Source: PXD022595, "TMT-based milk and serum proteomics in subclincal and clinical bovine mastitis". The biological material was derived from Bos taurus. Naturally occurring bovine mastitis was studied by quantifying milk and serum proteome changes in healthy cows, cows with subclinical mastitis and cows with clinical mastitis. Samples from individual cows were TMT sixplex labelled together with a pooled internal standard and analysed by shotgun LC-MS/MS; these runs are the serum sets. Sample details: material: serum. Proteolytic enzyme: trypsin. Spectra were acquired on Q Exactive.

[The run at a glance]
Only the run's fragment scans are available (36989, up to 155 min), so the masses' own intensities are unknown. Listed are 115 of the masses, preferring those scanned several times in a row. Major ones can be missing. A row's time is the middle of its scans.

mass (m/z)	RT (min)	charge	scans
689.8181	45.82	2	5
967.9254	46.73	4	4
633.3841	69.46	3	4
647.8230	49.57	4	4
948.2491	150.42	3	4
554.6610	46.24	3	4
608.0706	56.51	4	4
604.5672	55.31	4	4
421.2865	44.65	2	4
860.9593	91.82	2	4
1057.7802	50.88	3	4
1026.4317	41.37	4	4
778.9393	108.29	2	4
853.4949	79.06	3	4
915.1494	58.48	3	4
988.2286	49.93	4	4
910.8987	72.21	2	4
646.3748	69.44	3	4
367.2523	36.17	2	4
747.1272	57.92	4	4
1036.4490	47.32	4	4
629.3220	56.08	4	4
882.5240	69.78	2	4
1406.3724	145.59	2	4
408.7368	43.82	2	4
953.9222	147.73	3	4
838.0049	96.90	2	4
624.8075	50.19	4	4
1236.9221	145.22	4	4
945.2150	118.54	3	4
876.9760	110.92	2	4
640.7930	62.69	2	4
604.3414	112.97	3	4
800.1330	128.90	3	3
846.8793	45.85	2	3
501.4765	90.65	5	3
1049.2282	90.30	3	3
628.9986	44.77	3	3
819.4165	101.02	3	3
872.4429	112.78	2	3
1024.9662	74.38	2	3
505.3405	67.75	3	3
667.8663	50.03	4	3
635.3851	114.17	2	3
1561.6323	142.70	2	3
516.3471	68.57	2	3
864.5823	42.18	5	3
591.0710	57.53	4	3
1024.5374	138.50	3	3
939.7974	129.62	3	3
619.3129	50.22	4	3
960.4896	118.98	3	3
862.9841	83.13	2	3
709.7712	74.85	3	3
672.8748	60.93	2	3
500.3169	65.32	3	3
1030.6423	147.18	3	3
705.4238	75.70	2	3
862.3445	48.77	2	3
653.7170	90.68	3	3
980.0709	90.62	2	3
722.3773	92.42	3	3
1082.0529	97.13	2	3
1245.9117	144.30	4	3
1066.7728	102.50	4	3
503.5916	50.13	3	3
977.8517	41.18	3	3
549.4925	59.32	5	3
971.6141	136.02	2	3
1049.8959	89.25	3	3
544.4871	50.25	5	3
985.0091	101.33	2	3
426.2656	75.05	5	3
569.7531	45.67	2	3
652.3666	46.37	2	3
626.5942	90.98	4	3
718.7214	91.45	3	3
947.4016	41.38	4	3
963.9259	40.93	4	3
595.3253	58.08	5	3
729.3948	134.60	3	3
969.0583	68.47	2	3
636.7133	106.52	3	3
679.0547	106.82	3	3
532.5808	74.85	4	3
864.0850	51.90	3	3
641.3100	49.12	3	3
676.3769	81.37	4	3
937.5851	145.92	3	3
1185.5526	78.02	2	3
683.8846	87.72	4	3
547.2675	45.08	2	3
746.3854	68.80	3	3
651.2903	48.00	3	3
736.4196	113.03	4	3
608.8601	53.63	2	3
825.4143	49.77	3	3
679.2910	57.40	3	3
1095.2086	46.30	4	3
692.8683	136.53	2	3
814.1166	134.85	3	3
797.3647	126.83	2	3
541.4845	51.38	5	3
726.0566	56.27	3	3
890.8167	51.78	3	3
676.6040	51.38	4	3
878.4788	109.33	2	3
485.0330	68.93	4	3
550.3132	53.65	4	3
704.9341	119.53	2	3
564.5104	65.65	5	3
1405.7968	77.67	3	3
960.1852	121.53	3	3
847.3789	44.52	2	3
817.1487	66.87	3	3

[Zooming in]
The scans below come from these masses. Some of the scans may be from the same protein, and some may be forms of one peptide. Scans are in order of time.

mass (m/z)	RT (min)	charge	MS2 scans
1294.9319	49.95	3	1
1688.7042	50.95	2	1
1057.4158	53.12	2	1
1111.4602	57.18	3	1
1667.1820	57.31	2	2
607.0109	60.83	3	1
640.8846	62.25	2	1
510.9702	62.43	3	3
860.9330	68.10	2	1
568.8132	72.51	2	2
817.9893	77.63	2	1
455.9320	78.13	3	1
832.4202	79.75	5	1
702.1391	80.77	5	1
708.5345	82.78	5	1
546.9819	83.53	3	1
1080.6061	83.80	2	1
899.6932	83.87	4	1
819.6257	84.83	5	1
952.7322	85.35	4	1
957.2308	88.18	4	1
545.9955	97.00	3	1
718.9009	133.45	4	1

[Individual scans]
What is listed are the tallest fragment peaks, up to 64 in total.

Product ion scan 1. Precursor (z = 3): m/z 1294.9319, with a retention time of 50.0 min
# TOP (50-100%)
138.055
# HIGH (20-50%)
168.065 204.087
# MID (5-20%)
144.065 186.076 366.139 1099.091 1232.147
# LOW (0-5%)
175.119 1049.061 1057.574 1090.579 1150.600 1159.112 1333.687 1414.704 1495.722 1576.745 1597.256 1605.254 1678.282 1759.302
What each peak is: none
Match: unassigned

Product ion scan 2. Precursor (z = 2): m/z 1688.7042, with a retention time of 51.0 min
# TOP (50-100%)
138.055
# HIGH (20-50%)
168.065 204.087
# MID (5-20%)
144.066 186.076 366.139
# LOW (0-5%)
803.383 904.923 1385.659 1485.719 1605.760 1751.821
What each peak is: none
Match: unknown

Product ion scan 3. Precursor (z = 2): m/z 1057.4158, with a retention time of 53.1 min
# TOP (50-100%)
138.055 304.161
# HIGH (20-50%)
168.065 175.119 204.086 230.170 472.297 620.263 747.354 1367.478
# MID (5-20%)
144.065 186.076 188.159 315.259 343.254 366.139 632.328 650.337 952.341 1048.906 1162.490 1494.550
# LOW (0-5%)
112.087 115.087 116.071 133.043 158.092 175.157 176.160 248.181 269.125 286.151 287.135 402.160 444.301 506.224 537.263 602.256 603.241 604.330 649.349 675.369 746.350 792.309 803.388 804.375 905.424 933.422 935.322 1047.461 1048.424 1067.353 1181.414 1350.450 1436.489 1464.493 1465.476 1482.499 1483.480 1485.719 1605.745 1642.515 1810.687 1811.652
What each peak is:
| m/z | ion |
|---|---|
| 112.087 | imm. R-17 |
| 133.043 | imm. C(cam) |
| 158.092 | y1-17 |
| 175.119 | y1 |
| 230.170 | cleaved tag |
| 286.151 | y2-18 |
| 287.135 | y2-17 |
| 304.161 | y2 |
| 315.259 | a1 |
| 343.254 | b1 |
| 402.160 | y3-17 |
| 444.301 | a2 |
| 472.297 | b2 |
| 506.224 | y4 |
| 602.256 | y5-18 |
| 603.241 | y5-17 |
| 604.330 | a3 |
| 620.263 | y5 |
| 632.328 | b3 |
| 747.354 | b4 |
| 792.309 | y7 |
| 804.375 | b5 |
| 905.424 | a6 |
| 933.422 | b6 |
| 935.322 | y8-17 |
| 952.341 | y8 |
| 1047.461 | b7 |
| 1048.906 | parent-17^2 |
| 1162.490 | b8 |
| 1181.414 | y10 |
| 1350.450 | y12-17 |
| 1367.478 | y12 |
| 1464.493 | y13-18 |
| 1465.476 | y13-17 |
| 1482.499 | y13 |
| 1494.550 | b11 |
| 1810.687 | b14 |
Match: [+229.1629]-LEC[+57.0215]N[+0.9840]GENDC[+57.0215]GDNSDER - 99%
From: Complement component C6 (C6, Q29RU4)

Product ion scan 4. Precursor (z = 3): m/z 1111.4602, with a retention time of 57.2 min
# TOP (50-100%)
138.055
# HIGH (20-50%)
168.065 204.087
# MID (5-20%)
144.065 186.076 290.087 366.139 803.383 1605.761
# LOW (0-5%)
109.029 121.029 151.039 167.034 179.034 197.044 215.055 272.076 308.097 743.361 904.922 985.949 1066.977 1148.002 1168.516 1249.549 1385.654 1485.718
What each peak is: none
Match: unknown

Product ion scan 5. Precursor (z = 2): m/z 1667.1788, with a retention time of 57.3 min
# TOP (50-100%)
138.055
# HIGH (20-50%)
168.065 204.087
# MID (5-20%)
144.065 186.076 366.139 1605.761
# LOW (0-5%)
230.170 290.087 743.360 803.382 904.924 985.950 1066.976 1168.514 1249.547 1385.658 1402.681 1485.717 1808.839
What each peak is: none
Match: unassigned

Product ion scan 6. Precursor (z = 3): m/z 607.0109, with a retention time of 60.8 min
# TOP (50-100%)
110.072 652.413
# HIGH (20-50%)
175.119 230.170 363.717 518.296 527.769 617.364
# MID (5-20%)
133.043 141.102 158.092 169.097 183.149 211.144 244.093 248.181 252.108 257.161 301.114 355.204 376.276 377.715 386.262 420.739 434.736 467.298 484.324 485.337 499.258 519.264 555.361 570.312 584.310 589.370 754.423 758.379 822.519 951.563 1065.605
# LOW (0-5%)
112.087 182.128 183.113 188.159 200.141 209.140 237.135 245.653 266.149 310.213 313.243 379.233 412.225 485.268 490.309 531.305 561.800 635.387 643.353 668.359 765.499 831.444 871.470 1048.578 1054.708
What each peak is:
| m/z | ion |
|---|---|
| 110.072 | imm. H |
| 112.087 | imm. R-17 |
| 133.043 | a1 |
| 141.102 | internal PA-28 |
| 158.092 | y1-17 |
| 169.097 | internal PA |
| 175.119 | y1 |
| 183.149 | internal LP-28 |
| 209.140 | internal VH-28 |
| 211.144 | internal LP |
| 230.170 | cleaved tag |
| 237.135 | internal VH |
| 244.093 | internal NE |
| 252.108 | internal HN |
| 257.161 | y2-17 |
| 266.149 | internal PAP |
| 301.114 | internal NEG |
| 310.213 | internal PIV |
| 377.715 | b4^2 |
| 379.233 | internal LPAP |
| 434.736 | b5^2 |
| 467.298 | y4-17 |
| 484.324 | y4 |
| 499.258 | b6^2 |
| 518.296 | b2 |
| 527.769 | b7^2 |
| 555.361 | y5 |
| 584.310 | b8^2 |
| 589.370 | a3 |
| 617.364 | b3 |
| 635.387 | y6-17 |
| 652.413 | y6 |
| 668.359 | b10^2 |
| 754.423 | b4 |
| 765.499 | y7 |
| 822.519 | y8 |
| 951.563 | y9 |
| 1048.578 | y10-17 |
| 1065.605 | y10 |
Match: C[+57.0215]K[+229.1629]VHNEGLPAPIVR - 99%
From: Ig-like domain-containing protein (A0A3Q1M3L6)

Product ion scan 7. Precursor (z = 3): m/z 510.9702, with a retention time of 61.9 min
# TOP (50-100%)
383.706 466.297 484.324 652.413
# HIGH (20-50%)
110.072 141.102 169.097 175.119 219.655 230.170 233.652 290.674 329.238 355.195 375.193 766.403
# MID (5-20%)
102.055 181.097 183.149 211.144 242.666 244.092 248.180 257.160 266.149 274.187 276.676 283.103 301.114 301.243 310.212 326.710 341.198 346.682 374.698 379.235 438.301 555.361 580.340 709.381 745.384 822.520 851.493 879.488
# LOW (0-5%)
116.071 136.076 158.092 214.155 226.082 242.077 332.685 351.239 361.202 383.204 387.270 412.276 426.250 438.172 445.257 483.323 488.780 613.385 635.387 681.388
Relative to scan 6, this peptide measures about 288.12 Da lighter. The peaks in common include scan 6's y1, y4, y5, y6 and y8. Shifted by that mass, divided by the ion's charge: that scan's b3 to 329.238 (b1 here), b4 to 466.297 (b2 here), b4^2 to 233.652 (b2^2 here), b5^2 to 290.674 (b3^2 here), b6^2 to 355.195 (b4^2 here).
What each peak is:
| m/z | ion |
|---|---|
| 102.055 | imm. E |
| 110.072 | imm. H |
| 141.102 | internal PA-28 |
| 158.092 | y1-17 |
| 169.097 | internal PA |
| 175.119 | y1 |
| 183.149 | internal LP-28 |
| 211.144 | internal LP |
| 226.082 | internal NE-18 |
| 230.170 | cleaved tag |
| 233.652 | b2^2 |
| 242.666 | y4^2 |
| 244.092 | internal NE |
| 257.160 | y2-17 |
| 266.149 | internal PAP |
| 274.187 | y2 |
| 283.103 | internal NEG-18 |
| 290.674 | b3^2 |
| 301.114 | internal NEG |
| 301.243 | a1 |
| 310.212 | internal PIV |
| 326.710 | y6^2 |
| 329.238 | b1 |
| 346.682 | b4-17^2 |
| 355.195 | b4^2 |
| 374.698 | b5-18^2 |
| 375.193 | b5-17^2 |
| 379.235 | internal LPAP |
| 383.706 | b5^2 |
| 387.270 | y3 |
| 438.172 | internal HNEG |
| 438.301 | a2 |
| 466.297 | b2 |
| 484.324 | y4 |
| 555.361 | y5 |
| 580.340 | b3 |
| 635.387 | y6-17 |
| 652.413 | y6 |
| 681.388 | a4 |
| 709.381 | b4 |
| 766.403 | b5 |
| 822.520 | y8 |
| 851.493 | a6 |
| 879.488 | b6 |
Match: [+229.1629]-VHNEGLPAPIVR - 99%
From: Ig-like domain-containing protein (A0A3Q1M3L6)

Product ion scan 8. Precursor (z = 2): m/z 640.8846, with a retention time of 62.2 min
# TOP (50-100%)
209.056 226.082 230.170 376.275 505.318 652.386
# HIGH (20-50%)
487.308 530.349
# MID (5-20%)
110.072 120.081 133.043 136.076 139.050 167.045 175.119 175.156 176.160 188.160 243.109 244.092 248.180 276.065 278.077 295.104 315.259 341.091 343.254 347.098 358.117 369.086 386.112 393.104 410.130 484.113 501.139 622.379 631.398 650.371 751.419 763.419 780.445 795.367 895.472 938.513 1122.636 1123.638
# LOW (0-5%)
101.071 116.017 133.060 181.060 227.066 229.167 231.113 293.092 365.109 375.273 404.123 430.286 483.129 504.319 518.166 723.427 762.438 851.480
What each peak is:
| m/z | ion |
|---|---|
| 136.076 | imm. Y |
| 230.170 | cleaved tag |
| 315.259 | a1 |
| 343.254 | b1 |
| 376.275 | y1 |
| 430.286 | b2 |
| 487.308 | b3 |
| 530.349 | y3 |
| 622.379 | a4 |
| 631.398 | y4 |
| 650.371 | b4 |
| 723.427 | a5 |
| 751.419 | b5 |
| 851.480 | y6 |
| 938.513 | y7 |
Match: [+229.1629]-ISGYTPGK[+229.1629] - 99%
From: Ig-like domain-containing protein (A0AAA9U1D2)

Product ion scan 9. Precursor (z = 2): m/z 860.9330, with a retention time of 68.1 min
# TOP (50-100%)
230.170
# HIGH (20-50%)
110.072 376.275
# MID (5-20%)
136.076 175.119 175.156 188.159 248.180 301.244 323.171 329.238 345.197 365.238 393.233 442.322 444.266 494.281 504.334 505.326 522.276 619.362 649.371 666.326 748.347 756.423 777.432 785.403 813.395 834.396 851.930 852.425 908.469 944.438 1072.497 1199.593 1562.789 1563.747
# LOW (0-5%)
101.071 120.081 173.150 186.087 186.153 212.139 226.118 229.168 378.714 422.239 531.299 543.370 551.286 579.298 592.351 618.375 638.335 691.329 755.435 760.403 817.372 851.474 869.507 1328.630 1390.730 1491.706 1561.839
What each peak is:
| m/z | ion |
|---|---|
| 101.071 | imm. Q |
| 120.081 | imm. F |
| 136.076 | imm. Y |
| 230.170 | cleaved tag |
| 365.238 | a1 |
| 376.275 | y1 |
| 393.233 | b1 |
| 494.281 | a2 |
| 522.276 | b2 |
| 579.298 | b3 |
| 592.351 | y3 |
| 638.335 | a4 |
| 649.371 | y4 |
| 666.326 | b4 |
| 760.403 | y5-17 |
| 777.432 | y5 |
| 785.403 | a5 |
| 813.395 | b5 |
| 851.930 | parent-18^2 |
| 852.425 | parent-17^2 |
| 908.469 | y6 |
| 944.438 | b6 |
| 1072.497 | b7 |
| 1199.593 | y9 |
| 1328.630 | y10 |
Match: [+229.1629]-YEGSFMQGSEK[+229.1629] - 99%
From: Complement component C6 (C6, Q29RU4)

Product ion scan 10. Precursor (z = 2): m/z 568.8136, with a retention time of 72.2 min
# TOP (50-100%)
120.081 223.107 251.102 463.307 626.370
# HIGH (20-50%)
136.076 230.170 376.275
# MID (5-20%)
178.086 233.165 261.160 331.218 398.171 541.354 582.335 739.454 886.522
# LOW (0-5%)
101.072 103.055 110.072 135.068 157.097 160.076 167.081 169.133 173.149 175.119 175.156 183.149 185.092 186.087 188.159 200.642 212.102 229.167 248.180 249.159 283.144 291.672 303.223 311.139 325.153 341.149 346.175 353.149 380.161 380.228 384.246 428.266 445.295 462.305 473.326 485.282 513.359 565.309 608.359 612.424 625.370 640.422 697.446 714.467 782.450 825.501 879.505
What each peak is:
| m/z | ion |
|---|---|
| 120.081 | imm. F |
| 136.076 | imm. Y |
| 223.107 | a2 |
| 230.170 | cleaved tag |
| 233.165 | internal FL-28 |
| 251.102 | b2 |
| 261.160 | internal FL |
| 283.144 | internal YF-28 |
| 311.139 | internal YF |
| 376.275 | y1 |
| 380.161 | b3-18 |
| 398.171 | b3 |
| 445.295 | y2-18 |
| 463.307 | y2 |
| 608.359 | y3-18 |
| 626.370 | y3 |
| 739.454 | y4 |
| 886.522 | y5 |
Match: SYFLYSK[+229.1629] - 98%
From: Ig-like domain-containing protein (A0A3Q1M3L6)

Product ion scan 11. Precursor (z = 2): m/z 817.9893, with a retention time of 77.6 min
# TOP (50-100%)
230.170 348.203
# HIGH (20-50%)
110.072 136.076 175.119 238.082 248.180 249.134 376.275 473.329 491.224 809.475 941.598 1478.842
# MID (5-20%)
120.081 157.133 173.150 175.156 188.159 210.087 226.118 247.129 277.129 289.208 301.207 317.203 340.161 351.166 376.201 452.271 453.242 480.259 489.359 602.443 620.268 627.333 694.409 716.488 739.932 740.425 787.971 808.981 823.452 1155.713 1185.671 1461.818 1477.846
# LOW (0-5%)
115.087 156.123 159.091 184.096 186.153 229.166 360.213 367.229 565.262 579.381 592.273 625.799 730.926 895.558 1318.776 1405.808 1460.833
What each peak is:
| m/z | ion |
|---|---|
| 120.081 | imm. F |
| 136.076 | imm. Y |
| 175.119 | y1 |
| 230.170 | cleaved tag |
| 289.208 | a1 |
| 317.203 | b1 |
| 452.271 | a2 |
| 480.259 | b2 |
| 627.333 | b3 |
| 730.926 | b8^2 |
| 740.425 | b4 |
| 808.981 | parent-18^2 |
| 809.475 | parent-17^2 |
| 895.558 | y5 |
| 1155.713 | y7 |
| 1318.776 | y8 |
| 1460.833 | b8 |
Match: [+229.1629]-SYFLYSK[+229.1629]LR - 99%
From: Ig-like domain-containing protein (A0A3Q1M3L6)

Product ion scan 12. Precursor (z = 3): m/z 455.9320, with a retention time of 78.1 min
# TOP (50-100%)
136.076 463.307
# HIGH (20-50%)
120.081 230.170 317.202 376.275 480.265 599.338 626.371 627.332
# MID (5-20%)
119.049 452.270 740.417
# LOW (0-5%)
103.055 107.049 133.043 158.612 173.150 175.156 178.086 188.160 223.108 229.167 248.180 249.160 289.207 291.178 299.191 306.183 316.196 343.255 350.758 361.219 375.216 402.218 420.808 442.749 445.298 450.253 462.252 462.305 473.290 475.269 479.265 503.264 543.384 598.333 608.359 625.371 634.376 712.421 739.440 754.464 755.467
Compared with scan 10, the neutral mass is about 229.16 Da heavier. Recurring here: that scan's y1, y2 and y3. Moved by the same mass: scan 10's b2 to 480.265, b3 to 627.332.
What each peak is:
| m/z | ion |
|---|---|
| 120.081 | imm. F |
| 136.076 | imm. Y |
| 230.170 | cleaved tag |
| 289.207 | a1 |
| 317.202 | b1 |
| 376.275 | y1 |
| 445.298 | y2-18 |
| 450.253 | parent-17^3 |
| 452.270 | a2 |
| 462.252 | b2-18 |
| 463.307 | y2 |
| 480.265 | b2 |
| 599.338 | a3 |
| 608.359 | y3-18 |
| 626.371 | y3 |
| 627.332 | b3 |
| 712.421 | a4 |
| 740.417 | b4 |
Match: [+229.1629]-SYFLYSK[+229.1629] - 98%
From: Ig-like domain-containing protein (A0A3Q1M3L6)

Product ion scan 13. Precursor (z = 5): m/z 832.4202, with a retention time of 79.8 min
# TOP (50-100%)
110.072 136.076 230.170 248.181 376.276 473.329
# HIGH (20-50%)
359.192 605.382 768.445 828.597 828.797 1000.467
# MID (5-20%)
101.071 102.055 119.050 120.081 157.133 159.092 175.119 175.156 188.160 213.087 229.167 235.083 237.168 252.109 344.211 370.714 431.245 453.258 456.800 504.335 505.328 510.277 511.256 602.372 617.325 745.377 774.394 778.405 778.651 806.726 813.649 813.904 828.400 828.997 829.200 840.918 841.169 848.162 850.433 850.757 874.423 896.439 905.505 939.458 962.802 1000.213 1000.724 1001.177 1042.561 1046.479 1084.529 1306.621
What each peak is:
| m/z | ion |
|---|---|
| 101.071 | imm. Q |
| 102.055 | imm. E |
| 110.072 | imm. H |
| 136.076 | imm. Y |
| 159.092 | imm. W |
| 230.170 | cleaved tag |
| 344.211 | b1 |
| 376.276 | y1 |
| 431.245 | b2 |
| 617.325 | b3 |
| 745.377 | b4 |
| 828.400 | parent-17^5 |
| 828.597 | parent-17^5 M+1 |
| 828.797 | parent-17^5 M+2 |
| 828.997 | parent-17^5 M+3 |
| 874.423 | b5 |
| 1042.561 | y14-18^2 |
| 1046.479 | b7 |
Match: [+229.1629]-NSWQEGDTYTC[+57.0215]VVM[+15.9949]HEALHNHYTQK[+229.1629]STSK[+229.1629] via the M+3 peak - 45%; alternatively [+229.1629]-NSWQEGDTYTC[+57.0215]VVMH[+15.9949]EALHNHYTQK[+229.1629]STSK[+229.1629] via the M+3 peak - 5%
Too few site-determining ions to place the modification firmly.
From: Ig-like domain-containing protein (A0A3Q1M3L6), if the peptide is right

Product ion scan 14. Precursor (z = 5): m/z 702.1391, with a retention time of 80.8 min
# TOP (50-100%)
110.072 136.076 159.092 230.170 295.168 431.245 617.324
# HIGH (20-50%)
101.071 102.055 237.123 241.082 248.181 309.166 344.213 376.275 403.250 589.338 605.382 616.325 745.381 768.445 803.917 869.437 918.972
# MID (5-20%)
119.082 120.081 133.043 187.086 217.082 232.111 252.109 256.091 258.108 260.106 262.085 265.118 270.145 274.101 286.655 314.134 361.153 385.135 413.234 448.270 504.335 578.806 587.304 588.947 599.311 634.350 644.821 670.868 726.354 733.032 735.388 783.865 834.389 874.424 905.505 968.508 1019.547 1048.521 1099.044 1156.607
What each peak is:
| m/z | ion |
|---|---|
| 101.071 | imm. Q |
| 102.055 | imm. E |
| 110.072 | imm. H |
| 133.043 | imm. C(cam) |
| 136.076 | imm. Y |
| 159.092 | imm. W |
| 217.082 | internal DT |
| 230.170 | cleaved tag |
| 232.111 | internal C[+57.0215]V-28 |
| 237.123 | internal TY-28 |
| 252.109 | internal HN |
| 256.091 | internal GDT-18 |
| 258.108 | internal QE |
| 260.106 | internal C[+57.0215]V |
| 262.085 | internal TC[+57.0215] |
| 265.118 | internal TY |
| 274.101 | internal GDT |
| 344.213 | b1 |
| 361.153 | internal TC[+57.0215]V |
| 376.275 | y1 |
| 403.250 | a2 |
| 413.234 | b2-18 |
| 431.245 | b2 |
| 504.335 | y2 |
| 578.806 | y7^2 |
| 599.311 | b3-18 |
| 605.382 | y3 |
| 617.324 | b3 |
| 670.868 | y9^2 |
| 733.032 | y16^3 |
| 735.388 | y10^2 |
| 745.381 | b4 |
| 768.445 | y4 |
| 803.917 | y11^2 |
| 869.437 | y12^2 |
| 874.424 | b5 |
| 905.505 | y5 |
| 918.972 | y13^2 |
| 968.508 | y14^2 |
| 1019.547 | y6 |
| 1048.521 | y15^2 |
| 1099.044 | y16^2 |
| 1156.607 | y7 |
Match: [+229.1629]-NSWQEGDTYTC[+57.0215]VVMHEALHNHYTQK[+229.1629] - 99%
From: Ig-like domain-containing protein (A0A3Q1M3L6)

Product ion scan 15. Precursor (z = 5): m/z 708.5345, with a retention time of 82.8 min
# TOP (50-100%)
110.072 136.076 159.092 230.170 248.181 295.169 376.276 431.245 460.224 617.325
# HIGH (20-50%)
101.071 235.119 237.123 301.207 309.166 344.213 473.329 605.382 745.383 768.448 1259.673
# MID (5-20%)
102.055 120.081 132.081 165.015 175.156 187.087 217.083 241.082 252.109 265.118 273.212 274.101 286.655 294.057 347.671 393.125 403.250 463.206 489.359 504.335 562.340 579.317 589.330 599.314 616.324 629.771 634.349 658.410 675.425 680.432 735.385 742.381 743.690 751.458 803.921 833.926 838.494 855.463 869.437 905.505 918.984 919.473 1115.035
What each peak is: none
Match: unidentified

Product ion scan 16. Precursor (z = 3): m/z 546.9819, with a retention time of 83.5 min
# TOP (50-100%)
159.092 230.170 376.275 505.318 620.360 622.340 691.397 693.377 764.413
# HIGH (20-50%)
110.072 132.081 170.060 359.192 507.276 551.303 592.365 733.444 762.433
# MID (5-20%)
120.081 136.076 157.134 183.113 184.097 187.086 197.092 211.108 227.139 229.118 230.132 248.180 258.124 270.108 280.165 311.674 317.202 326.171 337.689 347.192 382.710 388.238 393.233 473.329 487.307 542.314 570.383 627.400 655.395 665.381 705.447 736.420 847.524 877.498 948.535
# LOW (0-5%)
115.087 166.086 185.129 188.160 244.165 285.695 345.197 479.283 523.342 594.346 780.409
What each peak is:
| m/z | ion |
|---|---|
| 136.076 | imm. Y |
| 157.134 | internal AL-28 |
| 159.092 | imm. W |
| 185.129 | internal AL |
| 230.170 | cleaved tag |
| 258.124 | internal AW |
| 317.202 | b1 |
| 337.689 | y3-17^2 |
| 376.275 | y1 |
| 388.238 | b2 |
| 487.307 | y2-18 |
| 505.318 | y2 |
| 551.303 | b3 |
| 594.346 | a4 |
| 622.340 | b4 |
| 665.381 | a5 |
| 691.397 | y3 |
| 693.377 | b5 |
| 736.420 | a6 |
| 762.433 | y4 |
| 764.413 | b6 |
| 877.498 | b7 |
| 948.535 | b8 |
Match: [+229.1629]-SAYAAALAWEK[+229.1629] - 99%
From: Complement component C6 (C6, Q29RU4)

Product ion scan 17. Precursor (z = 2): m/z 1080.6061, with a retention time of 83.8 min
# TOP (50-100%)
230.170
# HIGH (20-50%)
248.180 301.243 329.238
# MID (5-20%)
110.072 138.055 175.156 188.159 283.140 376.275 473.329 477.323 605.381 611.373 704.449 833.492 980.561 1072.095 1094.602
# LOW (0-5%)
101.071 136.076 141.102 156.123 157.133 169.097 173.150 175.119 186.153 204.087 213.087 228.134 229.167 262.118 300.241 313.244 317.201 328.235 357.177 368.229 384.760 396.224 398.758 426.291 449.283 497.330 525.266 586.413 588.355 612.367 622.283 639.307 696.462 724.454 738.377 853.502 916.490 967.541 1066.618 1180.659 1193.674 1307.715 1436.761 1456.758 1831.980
What each peak is:
| m/z | ion |
|---|---|
| 101.071 | imm. Q |
| 141.102 | internal PA-28 |
| 169.097 | internal PA |
| 228.134 | internal NL |
| 230.170 | cleaved tag |
| 262.118 | internal NF |
| 283.140 | internal PAN |
| 301.243 | a1 |
| 329.238 | b1 |
| 357.177 | internal NLE |
| 376.275 | y1 |
| 396.224 | internal PANL |
| 426.291 | b2 |
| 477.323 | y2 |
| 497.330 | b3 |
| 525.266 | internal PANLE |
| 588.355 | y3-17 |
| 605.381 | y3 |
| 611.373 | b4 |
| 639.307 | internal PANLEN |
| 696.462 | a5 |
| 704.449 | y4 |
| 724.454 | b5 |
| 833.492 | y5 |
| 853.502 | b6 |
| 916.490 | y14^2 |
| 967.541 | b7 |
| 980.561 | y6 |
| 1066.618 | b8 |
| 1072.095 | parent-17^2 |
| 1094.602 | y7 |
| 1180.659 | b9 |
| 1193.674 | y8 |
| 1307.715 | y9 |
| 1436.761 | y10 |
| 1456.758 | b11 |
| 1831.980 | y14 |
Match: [+229.1629]-VPANLENVNFEVQTK[+229.1629] - 99%
From: Complement component C6 (C6, Q29RU4)

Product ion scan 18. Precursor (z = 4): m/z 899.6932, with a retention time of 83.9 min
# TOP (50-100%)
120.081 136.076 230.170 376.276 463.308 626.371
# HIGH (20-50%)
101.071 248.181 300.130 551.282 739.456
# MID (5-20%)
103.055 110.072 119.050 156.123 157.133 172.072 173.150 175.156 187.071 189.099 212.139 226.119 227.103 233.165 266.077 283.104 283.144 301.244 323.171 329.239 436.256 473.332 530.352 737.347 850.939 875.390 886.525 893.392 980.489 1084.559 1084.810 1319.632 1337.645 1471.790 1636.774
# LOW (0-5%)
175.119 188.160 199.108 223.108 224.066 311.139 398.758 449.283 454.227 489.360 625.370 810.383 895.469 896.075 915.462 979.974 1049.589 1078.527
Against scan 12, this peptide measures about 2229.97 Da heavier. The peaks in common include scan 12's y1, y2 and y3.
What each peak is:
| m/z | ion |
|---|---|
| 101.071 | imm. Q |
| 120.081 | imm. F |
| 136.076 | imm. Y |
| 172.072 | b2 |
| 187.071 | internal DA |
| 199.108 | internal TP |
| 226.119 | internal QP |
| 227.103 | internal PE |
| 230.170 | cleaved tag |
| 283.104 | b3-17 |
| 283.144 | internal YF-28 |
| 300.130 | b3 |
| 311.139 | internal YF |
| 323.171 | internal PPQ |
| 376.276 | y1 |
| 436.256 | internal PPQL |
| 454.227 | internal PQLD |
| 463.308 | y2 |
| 551.282 | internal PPQLD |
| 626.371 | y3 |
| 739.456 | y4 |
| 886.525 | y5 |
| 915.462 | internal PESEDK[+229.1629] |
| 979.974 | b16^2 |
| 1049.589 | y6 |
| 1636.774 | b13 |
Match: NGQPESEDK[+229.1629]YGTTPPQLDADSSYFLYSK[+229.1629] - 90%
From: Ig-like domain-containing protein (A0A3Q1M3L6)

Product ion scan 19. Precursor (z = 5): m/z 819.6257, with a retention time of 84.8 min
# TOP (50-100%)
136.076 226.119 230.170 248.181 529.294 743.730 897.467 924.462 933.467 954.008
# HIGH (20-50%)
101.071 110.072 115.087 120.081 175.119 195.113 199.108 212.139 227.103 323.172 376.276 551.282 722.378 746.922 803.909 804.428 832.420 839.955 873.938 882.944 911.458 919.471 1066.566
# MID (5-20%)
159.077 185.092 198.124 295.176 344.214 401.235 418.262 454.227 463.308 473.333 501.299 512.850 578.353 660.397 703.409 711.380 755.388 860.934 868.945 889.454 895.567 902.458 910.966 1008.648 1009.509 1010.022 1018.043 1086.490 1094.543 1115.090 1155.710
What each peak is:
| m/z | ion |
|---|---|
| 101.071 | imm. Q |
| 120.081 | imm. F |
| 136.076 | imm. Y |
| 159.077 | internal GT |
| 175.119 | y1 |
| 195.113 | internal PP |
| 198.124 | internal QP-28 |
| 199.108 | internal TP |
| 226.119 | internal QP |
| 227.103 | internal PE |
| 230.170 | cleaved tag |
| 323.172 | internal PPQ |
| 344.214 | b1 |
| 401.235 | b2 |
| 454.227 | internal PQLD |
| 501.299 | a3 |
| 529.294 | b3 |
| 551.282 | internal PPQLD |
| 578.353 | y7^2 |
| 703.409 | y9^2 |
| 711.380 | y16^3 |
| 722.378 | b9^2 |
| 743.730 | y17^3 |
| 746.922 | y10^2 |
| 755.388 | b5 |
| 803.909 | b10^2 |
| 804.428 | y11^2 |
| 832.420 | b11^2 |
| 839.955 | y12^2 |
| 873.938 | b12-18^2 |
| 882.944 | b12^2 |
| 897.467 | y13^2 |
| 924.462 | b13-18^2 |
| 933.467 | b13^2 |
| 954.008 | y14^2 |
| 1008.648 | y6 |
| 1018.043 | y15^2 |
| 1066.566 | y16^2 |
| 1086.490 | b8 |
| 1094.543 | b16^2 |
| 1115.090 | y17^2 |
| 1155.710 | y7 |
Match: [+229.1629]-NGQPESEDK[+229.1629]YGTTPPQLDADSSYFLYSK[+229.1629]LR - 99%
From: Ig-like domain-containing protein (A0A3Q1M3L6)

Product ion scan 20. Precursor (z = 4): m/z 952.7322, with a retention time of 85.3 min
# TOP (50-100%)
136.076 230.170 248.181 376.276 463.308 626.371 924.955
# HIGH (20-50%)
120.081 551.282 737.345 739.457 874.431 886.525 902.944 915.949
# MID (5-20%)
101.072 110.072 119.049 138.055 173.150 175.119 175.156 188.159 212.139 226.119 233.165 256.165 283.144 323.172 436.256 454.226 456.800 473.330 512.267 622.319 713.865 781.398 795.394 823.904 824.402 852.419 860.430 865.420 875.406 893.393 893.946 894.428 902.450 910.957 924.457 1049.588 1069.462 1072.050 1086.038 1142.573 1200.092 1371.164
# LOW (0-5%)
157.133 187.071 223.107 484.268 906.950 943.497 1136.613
Against scan 18, this peptide measures about 212.16 Da heavier. Recurring here: that scan's y1, y2, y3, y4, y5 and y6. Shifted by that mass, divided by the ion's charge: scan 18's b16^2 to 1086.038.
What each peak is:
| m/z | ion |
|---|---|
| 101.072 | imm. Q |
| 120.081 | imm. F |
| 136.076 | imm. Y |
| 187.071 | internal DA |
| 226.119 | internal QP |
| 230.170 | cleaved tag |
| 323.172 | internal PPQ |
| 376.276 | y1 |
| 436.256 | internal PPQL |
| 454.226 | internal PQLD |
| 463.308 | y2 |
| 484.268 | a3 |
| 512.267 | b3 |
| 551.282 | internal PPQLD |
| 622.319 | internal PPQLDA |
| 626.371 | y3 |
| 713.865 | b9^2 |
| 739.457 | y4 |
| 795.394 | b10^2 |
| 823.904 | b11^2 |
| 824.402 | b11^2 M+1 |
| 865.420 | b12-18^2 |
| 874.431 | b12^2 |
| 886.525 | y5 |
| 915.949 | b13-18^2 |
| 924.955 | b13^2 |
| 1049.588 | y6 |
| 1069.462 | b8 |
| 1086.038 | b16^2 |
| 1136.613 | y7 |
| 1142.573 | b17^2 |
| 1200.092 | b18^2 |
| 1371.164 | b22-18^2 |
Match: [+229.1629]-N[-17.0265]GQPESEDK[+229.1629]YGTTPPQLDADSSYFLYSK[+229.1629] - 55%; alternatively [+229.1629]-NGQ[-17.0265]PESEDK[+229.1629]YGTTPPQLDADSSYFLYSK[+229.1629] - 20%
Too few site-determining ions to place the modification firmly.
From: Ig-like domain-containing protein (A0A3Q1M3L6), if the peptide is right

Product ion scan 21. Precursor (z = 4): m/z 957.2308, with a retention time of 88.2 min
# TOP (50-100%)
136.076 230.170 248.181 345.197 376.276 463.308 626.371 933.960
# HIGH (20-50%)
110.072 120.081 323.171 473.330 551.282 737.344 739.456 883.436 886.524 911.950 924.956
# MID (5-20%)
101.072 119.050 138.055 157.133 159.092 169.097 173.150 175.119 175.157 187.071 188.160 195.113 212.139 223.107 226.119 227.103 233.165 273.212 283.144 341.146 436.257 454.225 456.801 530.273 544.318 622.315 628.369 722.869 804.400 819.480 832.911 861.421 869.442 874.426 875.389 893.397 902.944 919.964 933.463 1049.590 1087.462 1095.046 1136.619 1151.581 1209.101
Relative to scan 18, this peptide measures about 230.15 Da heavier. Shared peaks include scan 18's y1, y2, y3, y4, y5 and y6. Shifted by that mass, divided by the ion's charge: scan 18's b3 to 530.273, b16^2 to 1095.046.
What each peak is:
| m/z | ion |
|---|---|
| 101.072 | imm. Q |
| 120.081 | imm. F |
| 136.076 | imm. Y |
| 187.071 | internal DA |
| 195.113 | internal PP |
| 226.119 | internal QP |
| 227.103 | internal PE |
| 230.170 | cleaved tag |
| 323.171 | internal PPQ |
| 345.197 | b1 |
| 376.276 | y1 |
| 436.257 | internal PPQL |
| 463.308 | y2 |
| 530.273 | b3 |
| 551.282 | internal PPQLD |
| 622.315 | internal PPQLDA |
| 626.371 | y3 |
| 722.869 | b9^2 |
| 739.456 | y4 |
| 804.400 | b10^2 |
| 832.911 | b11^2 |
| 874.426 | b12-18^2 |
| 883.436 | b12^2 |
| 886.524 | y5 |
| 924.956 | b13-18^2 |
| 933.960 | b13^2 |
| 1049.590 | y6 |
| 1095.046 | b16^2 |
| 1136.619 | y7 |
| 1151.581 | b17^2 |
| 1209.101 | b18^2 |
Match: [+229.1629]-N[+0.9840]GQPESEDK[+229.1629]YGTTPPQLDADSSYFLYSK[+229.1629] - 99%
From: Ig-like domain-containing protein (A0A3Q1M3L6)

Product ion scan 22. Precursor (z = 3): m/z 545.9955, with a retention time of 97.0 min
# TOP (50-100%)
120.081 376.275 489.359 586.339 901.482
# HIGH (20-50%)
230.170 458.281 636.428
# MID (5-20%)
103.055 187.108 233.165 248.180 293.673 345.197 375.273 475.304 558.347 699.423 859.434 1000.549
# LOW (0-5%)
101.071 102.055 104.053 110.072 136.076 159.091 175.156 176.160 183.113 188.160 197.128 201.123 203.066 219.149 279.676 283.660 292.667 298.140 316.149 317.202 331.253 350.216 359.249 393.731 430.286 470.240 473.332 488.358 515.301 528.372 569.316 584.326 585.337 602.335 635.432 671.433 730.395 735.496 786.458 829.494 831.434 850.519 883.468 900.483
What each peak is:
| m/z | ion |
|---|---|
| 101.071 | imm. Q |
| 120.081 | imm. F |
| 183.113 | internal LS-18 |
| 201.123 | internal LS |
| 203.066 | internal SD |
| 230.170 | cleaved tag |
| 298.140 | internal LSD-18 |
| 316.149 | internal LSD |
| 317.202 | a1 |
| 345.197 | b1 |
| 359.249 | y1-17 |
| 376.275 | y1 |
| 430.286 | a2 |
| 458.281 | b2 |
| 489.359 | y2 |
| 558.347 | a3 |
| 569.316 | b3-17 |
| 586.339 | b3 |
| 636.428 | y3 |
| 671.433 | a4 |
| 699.423 | b4 |
| 735.496 | y4 |
| 786.458 | b5 |
| 850.519 | y5 |
| 883.468 | b6-18 |
| 901.482 | b6 |
| 1000.549 | b7 |
Match: [+229.1629]-DLQLSDVFLK[+229.1629] - 99%
From: Complement component C6 (C6, Q29RU4)

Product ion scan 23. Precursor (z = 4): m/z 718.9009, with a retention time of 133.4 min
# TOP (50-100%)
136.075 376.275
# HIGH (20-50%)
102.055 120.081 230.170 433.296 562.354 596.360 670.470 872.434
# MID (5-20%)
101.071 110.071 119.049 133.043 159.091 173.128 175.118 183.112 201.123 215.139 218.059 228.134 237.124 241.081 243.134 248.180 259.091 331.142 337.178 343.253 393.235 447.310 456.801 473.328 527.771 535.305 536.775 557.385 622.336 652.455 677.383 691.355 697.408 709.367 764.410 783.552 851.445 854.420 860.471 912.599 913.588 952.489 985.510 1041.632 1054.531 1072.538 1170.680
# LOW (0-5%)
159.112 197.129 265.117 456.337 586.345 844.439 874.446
What each peak is: none
Match: no confident match

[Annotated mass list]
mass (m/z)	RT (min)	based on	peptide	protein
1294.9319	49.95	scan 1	unlabelled	-
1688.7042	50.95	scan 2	unlabelled	-
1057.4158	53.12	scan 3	[+229.1629]-LEC[+57.0215]N[+0.9840]GENDC[+57.0215]GDNSDER	C6
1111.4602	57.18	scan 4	unlabelled	-
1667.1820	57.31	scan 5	unlabelled	-
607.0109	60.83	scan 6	C[+57.0215]K[+229.1629]VHNEGLPAPIVR	Ig-like domain-containing protein (A0A3Q1M3L6)
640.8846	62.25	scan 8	[+229.1629]-ISGYTPGK[+229.1629]	Ig-like domain-containing protein (A0AAA9U1D2)
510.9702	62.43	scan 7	[+229.1629]-VHNEGLPAPIVR	Ig-like domain-containing protein (A0A3Q1M3L6)
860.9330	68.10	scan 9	[+229.1629]-YEGSFMQGSEK[+229.1629]	C6
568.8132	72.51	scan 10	SYFLYSK[+229.1629]	Ig-like domain-containing protein (A0A3Q1M3L6)
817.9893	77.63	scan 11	[+229.1629]-SYFLYSK[+229.1629]LR	Ig-like domain-containing protein (A0A3Q1M3L6)
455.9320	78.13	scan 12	[+229.1629]-SYFLYSK[+229.1629]	Ig-like domain-containing protein (A0A3Q1M3L6)
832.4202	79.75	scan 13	[+229.1629]-NSWQEGDTYTC[+57.0215]VVM[+15.9949]HEALHNHYTQK[+229.1629]STSK[+229.1629] via the M+3 peak (only a guess)	Ig-like domain-containing protein (A0A3Q1M3L6), if the peptide is right
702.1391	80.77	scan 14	[+229.1629]-NSWQEGDTYTC[+57.0215]VVMHEALHNHYTQK[+229.1629]	Ig-like domain-containing protein (A0A3Q1M3L6)
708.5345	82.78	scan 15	unlabelled	-
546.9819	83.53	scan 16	[+229.1629]-SAYAAALAWEK[+229.1629]	C6
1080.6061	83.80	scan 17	[+229.1629]-VPANLENVNFEVQTK[+229.1629]	C6
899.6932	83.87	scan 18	NGQPESEDK[+229.1629]YGTTPPQLDADSSYFLYSK[+229.1629]	Ig-like domain-containing protein (A0A3Q1M3L6)
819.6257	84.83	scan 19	[+229.1629]-NGQPESEDK[+229.1629]YGTTPPQLDADSSYFLYSK[+229.1629]LR	Ig-like domain-containing protein (A0A3Q1M3L6)
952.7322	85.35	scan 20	[+229.1629]-N[-17.0265]GQPESEDK[+229.1629]YGTTPPQLDADSSYFLYSK[+229.1629] (uncertain)	Ig-like domain-containing protein (A0A3Q1M3L6), if the peptide is right
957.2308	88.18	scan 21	[+229.1629]-N[+0.9840]GQPESEDK[+229.1629]YGTTPPQLDADSSYFLYSK[+229.1629]	Ig-like domain-containing protein (A0A3Q1M3L6)
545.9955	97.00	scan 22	[+229.1629]-DLQLSDVFLK[+229.1629]	C6
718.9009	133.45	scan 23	unlabelled	-

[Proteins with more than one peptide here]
- Scans 3, 9, 16, 17 and 22: 5 peptides of Complement component C6 (C6, Q29RU4). These scans cover residues 156-171, 232-246, 331-340, 429-439 and 449-459 of its 932 residues.
- Scans 6, 7, 10, 11, 12, 14, 18, 19 and 21: 7 peptides of Ig-like domain-containing protein (A0A3Q1M3L6). These scans cover residues 227-240, 290-319 and 323-347 of its 425 residues. Scans 13 and 20 may belong here too.